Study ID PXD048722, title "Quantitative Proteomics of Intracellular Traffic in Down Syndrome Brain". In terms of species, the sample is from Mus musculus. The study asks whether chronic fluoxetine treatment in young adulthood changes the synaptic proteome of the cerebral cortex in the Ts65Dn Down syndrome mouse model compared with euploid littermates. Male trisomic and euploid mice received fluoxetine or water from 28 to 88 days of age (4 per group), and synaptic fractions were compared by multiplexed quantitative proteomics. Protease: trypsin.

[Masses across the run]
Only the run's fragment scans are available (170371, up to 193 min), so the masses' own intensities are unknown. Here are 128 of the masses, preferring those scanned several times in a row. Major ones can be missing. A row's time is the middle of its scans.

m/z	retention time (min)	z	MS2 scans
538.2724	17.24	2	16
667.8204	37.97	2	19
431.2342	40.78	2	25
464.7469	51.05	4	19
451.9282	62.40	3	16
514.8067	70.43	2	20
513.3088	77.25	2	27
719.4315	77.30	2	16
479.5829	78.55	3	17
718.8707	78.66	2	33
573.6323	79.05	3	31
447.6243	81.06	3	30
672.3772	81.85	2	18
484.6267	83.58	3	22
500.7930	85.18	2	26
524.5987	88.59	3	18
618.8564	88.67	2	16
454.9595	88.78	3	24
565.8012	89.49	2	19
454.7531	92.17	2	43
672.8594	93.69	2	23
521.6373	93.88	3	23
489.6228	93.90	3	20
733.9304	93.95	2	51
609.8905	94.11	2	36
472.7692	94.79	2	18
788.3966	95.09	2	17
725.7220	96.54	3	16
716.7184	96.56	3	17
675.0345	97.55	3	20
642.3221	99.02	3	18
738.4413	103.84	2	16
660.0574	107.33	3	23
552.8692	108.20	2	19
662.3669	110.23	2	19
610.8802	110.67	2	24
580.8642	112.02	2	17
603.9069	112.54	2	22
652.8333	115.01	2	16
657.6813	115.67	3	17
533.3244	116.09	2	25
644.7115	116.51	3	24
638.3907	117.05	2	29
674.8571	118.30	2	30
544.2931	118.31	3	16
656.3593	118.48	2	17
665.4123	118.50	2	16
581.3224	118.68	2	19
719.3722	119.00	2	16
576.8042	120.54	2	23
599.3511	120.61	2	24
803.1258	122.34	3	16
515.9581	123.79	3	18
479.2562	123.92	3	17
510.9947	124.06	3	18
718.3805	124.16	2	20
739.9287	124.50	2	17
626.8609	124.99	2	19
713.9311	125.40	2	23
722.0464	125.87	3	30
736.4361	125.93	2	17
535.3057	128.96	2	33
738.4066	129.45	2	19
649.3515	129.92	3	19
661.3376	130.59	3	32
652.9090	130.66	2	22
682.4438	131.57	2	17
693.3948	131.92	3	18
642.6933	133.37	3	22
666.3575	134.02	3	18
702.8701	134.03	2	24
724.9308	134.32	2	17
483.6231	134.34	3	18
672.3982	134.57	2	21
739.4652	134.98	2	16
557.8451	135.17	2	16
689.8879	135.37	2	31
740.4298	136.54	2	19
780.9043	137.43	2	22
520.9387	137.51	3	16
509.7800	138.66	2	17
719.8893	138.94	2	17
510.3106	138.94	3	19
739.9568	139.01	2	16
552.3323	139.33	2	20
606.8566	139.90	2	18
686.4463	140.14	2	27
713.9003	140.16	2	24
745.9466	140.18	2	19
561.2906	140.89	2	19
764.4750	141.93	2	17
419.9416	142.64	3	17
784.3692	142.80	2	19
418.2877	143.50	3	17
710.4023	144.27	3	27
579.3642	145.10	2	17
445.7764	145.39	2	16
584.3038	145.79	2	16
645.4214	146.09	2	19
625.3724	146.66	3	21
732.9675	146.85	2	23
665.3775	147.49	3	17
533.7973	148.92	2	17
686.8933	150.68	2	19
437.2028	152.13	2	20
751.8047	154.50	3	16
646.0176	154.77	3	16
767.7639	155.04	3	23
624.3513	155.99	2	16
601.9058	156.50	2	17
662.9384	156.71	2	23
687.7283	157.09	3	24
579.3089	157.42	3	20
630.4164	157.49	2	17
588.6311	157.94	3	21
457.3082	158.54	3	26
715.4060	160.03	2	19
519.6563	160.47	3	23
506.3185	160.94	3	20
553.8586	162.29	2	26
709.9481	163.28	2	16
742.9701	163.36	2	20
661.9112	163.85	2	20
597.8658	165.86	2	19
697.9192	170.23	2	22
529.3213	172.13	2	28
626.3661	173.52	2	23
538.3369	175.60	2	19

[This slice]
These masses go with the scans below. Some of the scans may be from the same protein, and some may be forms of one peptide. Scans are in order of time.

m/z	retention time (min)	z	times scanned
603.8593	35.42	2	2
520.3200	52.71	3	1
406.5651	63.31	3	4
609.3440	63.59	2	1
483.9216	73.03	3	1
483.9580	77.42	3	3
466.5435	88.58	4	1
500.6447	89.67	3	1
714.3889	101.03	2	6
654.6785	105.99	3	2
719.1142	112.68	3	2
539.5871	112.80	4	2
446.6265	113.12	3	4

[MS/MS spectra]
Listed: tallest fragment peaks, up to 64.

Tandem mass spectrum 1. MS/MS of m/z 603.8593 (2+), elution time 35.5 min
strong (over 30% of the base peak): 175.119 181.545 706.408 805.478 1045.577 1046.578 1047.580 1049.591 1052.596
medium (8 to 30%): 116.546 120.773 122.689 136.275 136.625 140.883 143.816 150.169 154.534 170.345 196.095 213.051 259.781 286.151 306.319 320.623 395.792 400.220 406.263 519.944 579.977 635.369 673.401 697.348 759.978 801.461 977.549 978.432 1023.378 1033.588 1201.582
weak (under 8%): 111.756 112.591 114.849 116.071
Candidate peptides:
1. [+304.2071]-TQTAVVQR	very likely
From: Flotillin-2 (Flot2, Q60634)
Peaks accounted for: {"b4": 706.408, "y1": 175.119, "b5": 805.478, "internal-QTAV": 400.220, "y2-NH3": 286.151, "b1": 406.263, "y7": 801.461, "b3": 635.369, "y6": 673.401}

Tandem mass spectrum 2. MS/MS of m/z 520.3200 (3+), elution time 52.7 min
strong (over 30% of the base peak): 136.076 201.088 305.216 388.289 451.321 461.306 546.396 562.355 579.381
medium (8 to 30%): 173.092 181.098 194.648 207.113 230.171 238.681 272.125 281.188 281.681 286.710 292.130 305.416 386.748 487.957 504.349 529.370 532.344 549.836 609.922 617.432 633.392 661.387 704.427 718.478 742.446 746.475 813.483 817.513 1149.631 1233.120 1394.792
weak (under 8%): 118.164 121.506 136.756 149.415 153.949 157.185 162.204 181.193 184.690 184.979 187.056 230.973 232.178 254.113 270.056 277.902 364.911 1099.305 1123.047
Candidate peptides:
1. LK[+304.2071]AEAYQK[+304.2071]	near certain
From: Flotillin-2 (Flot2, Q60634)
Peaks accounted for: {"y1": 451.321, "imm. Y": 136.076, "b2": 546.396, "y2-NH3": 562.355, "cleaved tag": 305.216, "y2": 579.381, "internal-AE": 201.088, "internal-K[+304.2071]AE": 633.392, "internal-K[+304.2071]A": 504.349, "b4": 746.475, "y4": 813.483, "internal-AE-CO": 173.092, "b5": 817.513, "internal-AEA": 272.125, "b3": 617.432, "y2-NH3^2+": 281.681, "b2-NH3": 529.370, "y3": 742.446, "internal-K[+304.2071]AEA": 704.427, "a4": 718.478, "internal-YQ": 292.130, "internal-AEA-H2O": 254.113}

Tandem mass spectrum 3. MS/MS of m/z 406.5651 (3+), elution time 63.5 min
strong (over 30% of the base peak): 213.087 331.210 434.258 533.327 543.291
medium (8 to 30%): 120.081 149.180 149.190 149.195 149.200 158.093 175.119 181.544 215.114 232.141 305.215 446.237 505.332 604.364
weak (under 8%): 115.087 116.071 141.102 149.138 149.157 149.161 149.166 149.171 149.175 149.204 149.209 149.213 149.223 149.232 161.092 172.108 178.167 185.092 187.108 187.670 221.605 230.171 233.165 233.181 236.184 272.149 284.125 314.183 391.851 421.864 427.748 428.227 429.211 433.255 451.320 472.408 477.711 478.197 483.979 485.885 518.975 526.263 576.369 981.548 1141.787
Candidate peptides:
1. [+304.2071]-EVAAPDVGR	near certain
From: Flotillin-2 (Flot2, Q60634)
Peaks accounted for: {"b1": 434.258, "y3": 331.210, "b2": 533.327, "internal-PD": 213.087, "y5": 543.291, "y4": 446.237, "b3": 604.364, "y1": 175.119, "a2": 505.332, "y2-NH3": 215.114, "y1-NH3": 158.093, "y2": 232.141, "cleaved tag": 305.215, "internal-PD-CO": 185.092, "y5^2+": 272.149, "a3": 576.369, "y3-NH3": 314.183, "y5-NH3": 526.263, "y4-NH3": 429.211, "internal-APD": 284.125, "y4-H2O": 428.227}

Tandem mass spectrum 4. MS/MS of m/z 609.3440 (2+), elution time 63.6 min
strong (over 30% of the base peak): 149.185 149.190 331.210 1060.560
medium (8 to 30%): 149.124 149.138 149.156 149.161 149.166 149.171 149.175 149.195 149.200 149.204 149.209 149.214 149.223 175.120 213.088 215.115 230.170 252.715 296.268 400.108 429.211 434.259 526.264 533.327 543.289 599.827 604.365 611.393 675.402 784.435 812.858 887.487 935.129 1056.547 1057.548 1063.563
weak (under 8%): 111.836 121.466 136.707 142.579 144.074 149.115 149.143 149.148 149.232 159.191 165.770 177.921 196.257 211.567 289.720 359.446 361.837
Same neutral mass as scan 3, at another charge and at about the same time. Shared peaks include that scan's b1, b2, b3, y1, y3 and y5.
Candidate peptides:
1. [+304.2071]-EVAAPDVGR	near certain
From: Flotillin-2 (Flot2, Q60634)
Peaks accounted for: {"y3": 331.210, "b3": 604.365, "b4": 675.402, "y1": 175.120, "b1": 434.259, "y8": 784.435, "y5-NH3": 526.264, "y2-NH3": 215.115, "b6": 887.487, "b2": 533.327, "y5": 543.289, "y4-NH3": 429.211}

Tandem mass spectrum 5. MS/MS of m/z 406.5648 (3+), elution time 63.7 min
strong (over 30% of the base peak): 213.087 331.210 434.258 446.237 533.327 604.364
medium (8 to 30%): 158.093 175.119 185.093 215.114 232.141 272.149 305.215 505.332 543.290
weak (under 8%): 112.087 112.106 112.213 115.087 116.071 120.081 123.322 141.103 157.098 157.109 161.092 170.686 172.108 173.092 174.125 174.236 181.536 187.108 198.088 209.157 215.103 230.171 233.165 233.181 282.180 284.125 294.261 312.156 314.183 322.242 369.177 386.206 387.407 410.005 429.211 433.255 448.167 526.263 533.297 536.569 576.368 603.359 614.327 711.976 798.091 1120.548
Same neutral mass as scan 4, in a different charge state and at about the same time. Shared peaks include scan 4's b1, b2, b3, y1, y3 and y5.
Candidate peptides:
1. [+304.2071]-EVAAPDVGR	near certain
From: Flotillin-2 (Flot2, Q60634)
Peaks accounted for: {"b1": 434.258, "y3": 331.210, "b2": 533.327, "y4": 446.237, "b3": 604.364, "internal-PD": 213.087, "y5": 543.290, "y1": 175.119, "a2": 505.332, "y1-NH3": 158.093, "y2-NH3": 215.114, "y5^2+": 272.149, "internal-PD-CO": 185.093, "cleaved tag": 305.215, "y2": 232.141, "internal-DV-CO": 187.108, "y3-NH3": 314.183, "y4-NH3": 429.211, "y6": 614.327, "a3": 576.368, "y5-NH3": 526.263, "internal-PDV": 312.156, "internal-APD": 284.125, "y1-H2O": 157.109, "internal-DV": 215.103, "internal-PDVG": 369.177, "imm. R-NH3": 112.087, "internal-VG": 157.098}

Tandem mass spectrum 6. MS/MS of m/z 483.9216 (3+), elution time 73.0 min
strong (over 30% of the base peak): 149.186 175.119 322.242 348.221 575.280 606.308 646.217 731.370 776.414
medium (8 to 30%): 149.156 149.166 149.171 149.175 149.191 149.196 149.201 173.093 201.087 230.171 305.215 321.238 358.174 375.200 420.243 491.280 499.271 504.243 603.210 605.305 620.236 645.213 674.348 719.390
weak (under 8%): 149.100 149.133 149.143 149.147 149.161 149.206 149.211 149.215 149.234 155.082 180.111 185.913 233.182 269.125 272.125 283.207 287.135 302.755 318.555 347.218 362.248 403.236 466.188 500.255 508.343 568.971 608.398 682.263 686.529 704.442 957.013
Candidate peptides:
1. [+304.2071]-DADIGVAEAER	near certain
From: Flotillin-2 (Flot2, Q60634)
Peaks accounted for: {"b3": 606.308, "y5": 575.280, "b5": 776.414, "y1": 175.119, "y7": 731.370, "cleaved tag": 305.215, "b1": 420.243, "y3": 375.200, "y4": 504.243, "b2": 491.280, "y6": 674.348, "b4": 719.390, "y3-NH3": 358.174, "internal-AEA": 272.125, "y2-NH3": 287.135}

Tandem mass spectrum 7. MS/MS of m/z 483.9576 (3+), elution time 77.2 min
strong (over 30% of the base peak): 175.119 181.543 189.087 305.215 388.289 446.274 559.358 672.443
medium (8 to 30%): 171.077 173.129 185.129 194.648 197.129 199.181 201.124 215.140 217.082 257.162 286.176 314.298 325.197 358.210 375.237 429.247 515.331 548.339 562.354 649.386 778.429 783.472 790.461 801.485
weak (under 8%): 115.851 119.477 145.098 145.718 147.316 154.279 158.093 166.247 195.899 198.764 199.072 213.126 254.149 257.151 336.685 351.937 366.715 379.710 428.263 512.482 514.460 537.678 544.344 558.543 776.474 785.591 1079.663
Candidate peptides:
1. TDK[+304.2071]ELIATVR	near certain
From: Flotillin-2 (Flot2, Q60634)
Peaks accounted for: {"y5": 559.358, "y4": 446.274, "cleaved tag": 305.215, "y1": 175.119, "a2": 189.087, "y6": 672.443, "b4": 778.429, "b2": 217.082, "b3": 649.386, "y2-NH3": 257.162, "internal-K[+304.2071]E": 562.354, "internal-DK[+304.2071]": 548.339, "y7": 801.485, "y3": 375.237, "b3^2+": 325.197, "internal-TV": 201.124, "internal-IAT": 286.176, "internal-IA": 185.129, "y4-NH3": 429.247, "internal-TV-CO": 173.129, "y3-NH3": 358.210, "internal-DK[+304.2071]EL": 790.461, "y7-H2O": 783.472, "b2-H2O": 199.072, "y4-H2O": 428.263, "internal-K[+304.2071]E-H2O": 544.344, "y1-NH3": 158.093}

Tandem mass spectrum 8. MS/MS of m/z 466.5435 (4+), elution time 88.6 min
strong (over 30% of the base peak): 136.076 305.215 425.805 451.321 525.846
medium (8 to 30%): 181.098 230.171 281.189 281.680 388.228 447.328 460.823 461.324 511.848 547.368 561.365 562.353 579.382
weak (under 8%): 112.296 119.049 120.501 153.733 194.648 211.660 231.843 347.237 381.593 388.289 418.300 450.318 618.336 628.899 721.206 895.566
Candidate peptides:
1. [+304.2071]-LK[+304.2071]AEAYQK[+304.2071]	near certain
From: Flotillin-2 (Flot2, Q60634)
Peaks accounted for: {"imm. Y": 136.076, "b4^2+": 525.846, "y1": 451.321, "b2^2+": 425.805, "cleaved tag": 305.215, "y2-NH3": 562.353, "b3^2+": 461.324, "b5^2+": 561.365, "y2": 579.382, "y2-NH3^2+": 281.680, "b1": 418.300}

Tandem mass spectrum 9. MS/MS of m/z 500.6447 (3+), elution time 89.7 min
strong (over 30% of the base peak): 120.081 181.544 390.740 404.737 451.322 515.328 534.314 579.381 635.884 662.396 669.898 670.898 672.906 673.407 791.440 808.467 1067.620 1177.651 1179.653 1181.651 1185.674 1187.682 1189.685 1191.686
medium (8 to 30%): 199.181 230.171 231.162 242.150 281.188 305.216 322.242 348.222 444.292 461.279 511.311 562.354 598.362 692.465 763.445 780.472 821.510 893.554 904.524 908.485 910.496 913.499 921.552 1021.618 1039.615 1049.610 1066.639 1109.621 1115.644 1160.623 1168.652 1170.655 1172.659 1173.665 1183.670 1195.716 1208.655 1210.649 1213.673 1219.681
Candidate peptides:
1. [+304.2071]-RAFELQK[+304.2071]	near certain
From: Flotillin-2 (Flot2, Q60634)
Peaks accounted for: {"y1": 451.322, "b2-NH3": 515.328, "b4-NH3": 791.440, "b3-NH3": 662.396, "imm. F": 120.081, "b4": 808.467, "b4^2+": 404.737, "y2": 579.381, "a6": 1021.618, "cleaved tag": 305.216, "b5-NH3": 904.524, "y3": 692.465, "y6-H2O^2+": 511.311, "a5": 893.554, "b6": 1049.610, "y2-NH3": 562.354, "b1^2+": 231.162, "b5": 921.552, "y4": 821.510, "b5^2+": 461.279, "a4": 780.472, "y6": 1039.615}

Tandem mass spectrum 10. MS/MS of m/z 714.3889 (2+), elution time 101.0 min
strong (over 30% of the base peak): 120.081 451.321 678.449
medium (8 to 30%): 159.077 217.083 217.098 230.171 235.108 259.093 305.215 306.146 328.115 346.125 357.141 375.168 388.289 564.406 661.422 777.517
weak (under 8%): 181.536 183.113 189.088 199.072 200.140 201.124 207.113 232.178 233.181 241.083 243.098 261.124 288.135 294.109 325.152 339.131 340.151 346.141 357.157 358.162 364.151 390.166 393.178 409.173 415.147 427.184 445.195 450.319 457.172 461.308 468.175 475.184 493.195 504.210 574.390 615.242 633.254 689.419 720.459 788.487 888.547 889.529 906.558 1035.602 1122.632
Candidate peptides:
1. SAFSEEVNIK[+304.2071]	near certain
From: Flotillin-2 (Flot2, Q60634)
Peaks accounted for: {"y1": 451.321, "imm. F": 120.081, "y3": 678.449, "y2": 564.406, "internal-SE": 217.083, "y4": 777.517, "internal-SEE": 346.125, "b2": 159.077, "internal-FS": 235.108, "b3": 306.146, "internal-FS-H2O": 217.098, "internal-EE": 259.093, "y3-NH3": 661.422, "internal-SEE-H2O": 328.115, "cleaved tag": 305.215, "b4-H2O": 375.168, "internal-SE-H2O": 199.072, "internal-FSE-H2O": 346.141, "y5": 906.558, "b3-H2O": 288.135, "internal-FSEE": 493.195, "internal-FSE": 364.151, "b5-H2O": 504.210, "y7": 1122.632, "internal-SE-CO": 189.088, "internal-FS-CO": 207.113, "internal-EE-H2O": 241.083, "b6-H2O": 633.254, "y6": 1035.602, "y5-H2O": 888.547, "internal-EEV": 358.162, "y5-NH3": 889.529, "b4": 393.178, "internal-EEV-H2O": 340.151, "internal-SEEV": 445.195}

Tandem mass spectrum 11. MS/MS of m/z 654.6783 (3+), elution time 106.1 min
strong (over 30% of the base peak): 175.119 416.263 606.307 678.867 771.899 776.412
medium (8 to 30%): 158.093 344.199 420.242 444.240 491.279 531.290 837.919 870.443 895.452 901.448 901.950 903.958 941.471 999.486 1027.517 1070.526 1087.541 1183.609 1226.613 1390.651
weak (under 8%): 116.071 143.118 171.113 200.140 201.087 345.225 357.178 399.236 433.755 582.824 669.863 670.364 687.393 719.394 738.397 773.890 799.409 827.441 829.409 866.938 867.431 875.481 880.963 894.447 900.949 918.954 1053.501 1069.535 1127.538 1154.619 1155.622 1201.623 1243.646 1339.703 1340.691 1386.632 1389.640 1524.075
Against scan 6, this peptide measures about 512.27 Da heavier. Recurring here: scan 6's b1, b2, b3, b4, b5 and y1. Moved by the same mass: that scan's y7 to 1243.646 (y12 here).
Candidate peptides:
1. [+304.2071]-DADIGVAEAERDAGIR	near certain
From: Flotillin-2 (Flot2, Q60634)
Peaks accounted for: {"y4": 416.263, "y13^2+": 678.867, "y1": 175.119, "b3": 606.307, "b5": 776.412, "y15^2+": 771.899, "y12-NH3": 1226.613, "y10-NH3": 1070.526, "y8^2+": 444.240, "y8-NH3": 870.443, "y5": 531.290, "b1": 420.242, "y6^2+": 344.199, "y1-NH3": 158.093, "y9-NH3": 999.486, "b2": 491.279, "b14^2+": 837.919, "internal-ADIG": 357.178, "y4-NH3": 399.236, "b6": 875.481, "y6-NH3": 670.364, "y13-NH3": 1339.703, "y10-H2O": 1069.535, "y3": 345.225, "b4": 719.394, "internal-IG": 171.113, "b14-NH3^2+": 829.409, "y6": 687.393, "y13-H2O^2+": 669.863, "y12": 1243.646, "internal-AE": 201.087, "y7-NH3": 799.409, "b12^2+": 773.890, "internal-IG-CO": 143.118}

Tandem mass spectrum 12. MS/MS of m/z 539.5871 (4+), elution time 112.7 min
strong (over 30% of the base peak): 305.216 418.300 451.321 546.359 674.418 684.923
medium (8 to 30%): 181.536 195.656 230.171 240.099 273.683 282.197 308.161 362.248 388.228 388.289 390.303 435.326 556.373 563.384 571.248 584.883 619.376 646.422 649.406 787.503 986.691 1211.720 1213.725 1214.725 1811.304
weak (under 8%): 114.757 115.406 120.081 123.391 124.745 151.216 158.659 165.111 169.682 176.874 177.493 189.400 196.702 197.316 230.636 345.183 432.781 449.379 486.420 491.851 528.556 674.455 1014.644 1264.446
Candidate peptides:
1. [+304.2071]-IQQIAEGEK[+304.2071]VK[+304.2071]	near certain
From: Flotillin-2 (Flot2, Q60634)
Peaks accounted for: {"b1": 418.300, "b3": 674.418, "b2": 546.359, "y7^2+": 684.923, "y1": 451.321, "cleaved tag": 305.216, "y5^2+": 584.883, "y6^2+": 649.406, "a3": 646.422, "a1": 390.303, "y4^2+": 556.373, "internal-GEK[+304.2071]": 619.376, "b4": 787.503, "y3^2+": 491.851}

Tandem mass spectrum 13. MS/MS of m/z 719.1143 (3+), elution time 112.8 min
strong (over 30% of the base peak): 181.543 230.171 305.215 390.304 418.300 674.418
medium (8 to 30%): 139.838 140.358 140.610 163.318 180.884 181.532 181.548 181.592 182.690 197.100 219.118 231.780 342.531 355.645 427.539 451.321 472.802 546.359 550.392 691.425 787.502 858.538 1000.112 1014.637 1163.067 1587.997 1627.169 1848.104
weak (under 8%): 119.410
Same neutral mass as scan 12, at another charge and at about the same time. The peaks in common include scan 12's b1, b2, b3, b4 and y1.
Candidate peptides:
1. [+304.2071]-IQQIAEGEK[+304.2071]VK[+304.2071]	near certain
From: Flotillin-2 (Flot2, Q60634)
Peaks accounted for: {"cleaved tag": 305.215, "b3": 674.418, "b1": 418.300, "a1": 390.304, "y1": 451.321, "y2": 550.392, "b4": 787.502, "b2": 546.359, "b5": 858.538}

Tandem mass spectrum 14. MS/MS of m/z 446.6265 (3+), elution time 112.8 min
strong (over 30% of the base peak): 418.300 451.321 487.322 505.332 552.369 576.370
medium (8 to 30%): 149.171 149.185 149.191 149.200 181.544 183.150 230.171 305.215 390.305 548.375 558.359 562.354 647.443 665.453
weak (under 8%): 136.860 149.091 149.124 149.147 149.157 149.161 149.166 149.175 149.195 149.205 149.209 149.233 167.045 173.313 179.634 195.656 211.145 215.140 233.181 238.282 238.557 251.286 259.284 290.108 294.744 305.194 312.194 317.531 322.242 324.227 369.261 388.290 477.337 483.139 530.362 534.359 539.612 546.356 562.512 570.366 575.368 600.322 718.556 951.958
Candidate peptides:
1. [+304.2071]-ISAPLTK[+304.2071]	very likely
From: Flotillin-2 (Flot2, Q60634)
Peaks accounted for: {"b3": 576.370, "b2": 505.332, "y2": 552.369, "b2-H2O": 487.322, "b1": 418.300, "y1": 451.321, "b3-H2O": 558.359, "a3": 548.375, "cleaved tag": 305.215, "internal-PL-CO": 183.150, "a1": 390.305, "y3": 665.453, "y3-H2O": 647.443, "internal-LT": 215.140, "internal-PL": 211.145, "internal-PLT": 312.194, "y2-H2O": 534.359, "y3-H2O^2+": 324.227, "a2": 477.337}

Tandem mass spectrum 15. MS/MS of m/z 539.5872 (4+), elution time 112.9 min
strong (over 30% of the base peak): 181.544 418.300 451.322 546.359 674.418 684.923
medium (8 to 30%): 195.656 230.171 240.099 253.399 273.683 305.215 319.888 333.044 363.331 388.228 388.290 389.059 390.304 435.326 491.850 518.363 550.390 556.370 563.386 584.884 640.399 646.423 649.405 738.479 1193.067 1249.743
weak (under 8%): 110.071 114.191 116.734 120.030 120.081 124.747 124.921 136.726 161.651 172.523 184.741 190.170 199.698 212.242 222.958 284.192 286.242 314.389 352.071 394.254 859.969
Same precursor as scan 12 and at about the same time. Recurring here: that scan's b2, b3, y1, y3^2+, y4^2+, y5^2+, y6^2+ and y7^2+.
Candidate peptides:
1. [+304.2071]-IQQIAEGEK[+304.2071]VK[+304.2071]	near certain
From: Flotillin-2 (Flot2, Q60634)
Peaks accounted for: {"b3": 674.418, "b2": 546.359, "b1": 418.300, "y7^2+": 684.923, "y1": 451.322, "y5^2+": 584.884, "cleaved tag": 305.215, "y2": 550.390, "y6^2+": 649.405, "a1": 390.304, "a3": 646.423, "a2": 518.363, "y3^2+": 491.850, "y6-H2O^2+": 640.399, "y4^2+": 556.370}

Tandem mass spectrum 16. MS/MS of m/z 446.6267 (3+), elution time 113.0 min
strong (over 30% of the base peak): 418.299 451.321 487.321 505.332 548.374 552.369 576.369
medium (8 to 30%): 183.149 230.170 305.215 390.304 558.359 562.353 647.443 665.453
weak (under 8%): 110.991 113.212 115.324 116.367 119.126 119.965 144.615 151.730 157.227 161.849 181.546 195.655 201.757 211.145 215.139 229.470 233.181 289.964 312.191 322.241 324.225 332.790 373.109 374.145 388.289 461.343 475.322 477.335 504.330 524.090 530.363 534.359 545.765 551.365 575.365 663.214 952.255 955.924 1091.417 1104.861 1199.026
Same precursor as scan 14 and at about the same time. Recurring here: that scan's b1, b2, b3, y1, y2 and y3.
Candidate peptides:
1. [+304.2071]-ISAPLTK[+304.2071]	very likely
From: Flotillin-2 (Flot2, Q60634)
Peaks accounted for: {"b3": 576.369, "b2": 505.332, "y2": 552.369, "b2-H2O": 487.321, "y1": 451.321, "b1": 418.299, "a3": 548.374, "cleaved tag": 305.215, "b3-H2O": 558.359, "a1": 390.304, "internal-PL-CO": 183.149, "y3-H2O": 647.443, "y3": 665.453, "internal-PL": 211.145, "y3-H2O^2+": 324.225, "a2": 477.335, "y2-H2O": 534.359, "internal-PLT": 312.191, "internal-LT": 215.139}

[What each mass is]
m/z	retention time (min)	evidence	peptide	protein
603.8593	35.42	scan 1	[+304.2071]-TQTAVVQR	Flot2
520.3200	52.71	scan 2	LK[+304.2071]AEAYQK[+304.2071]	Flot2
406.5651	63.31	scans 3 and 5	[+304.2071]-EVAAPDVGR	Flot2
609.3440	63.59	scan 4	[+304.2071]-EVAAPDVGR	Flot2
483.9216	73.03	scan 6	[+304.2071]-DADIGVAEAER	Flot2
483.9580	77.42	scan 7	TDK[+304.2071]ELIATVR	Flot2
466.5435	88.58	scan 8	[+304.2071]-LK[+304.2071]AEAYQK[+304.2071]	Flot2
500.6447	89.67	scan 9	[+304.2071]-RAFELQK[+304.2071]	Flot2
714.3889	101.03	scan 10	SAFSEEVNIK[+304.2071]	Flot2
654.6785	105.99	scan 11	[+304.2071]-DADIGVAEAERDAGIR	Flot2
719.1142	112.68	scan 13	[+304.2071]-IQQIAEGEK[+304.2071]VK[+304.2071]	Flot2
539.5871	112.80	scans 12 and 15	[+304.2071]-IQQIAEGEK[+304.2071]VK[+304.2071]	Flot2
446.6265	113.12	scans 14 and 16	[+304.2071]-ISAPLTK[+304.2071]	Flot2

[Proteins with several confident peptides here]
- Scans 1, 2, 3, 4, 5, 6, 7, 8, 9, 10, 11, 12, 13, 14, 15 and 16: 10 peptides of Flotillin-2 (Flot2, Q60634). These scans cover residues 136-144, 170-193, 217-233, 278-287, 297-307, 343-350 and 371-377 of its 428 residues.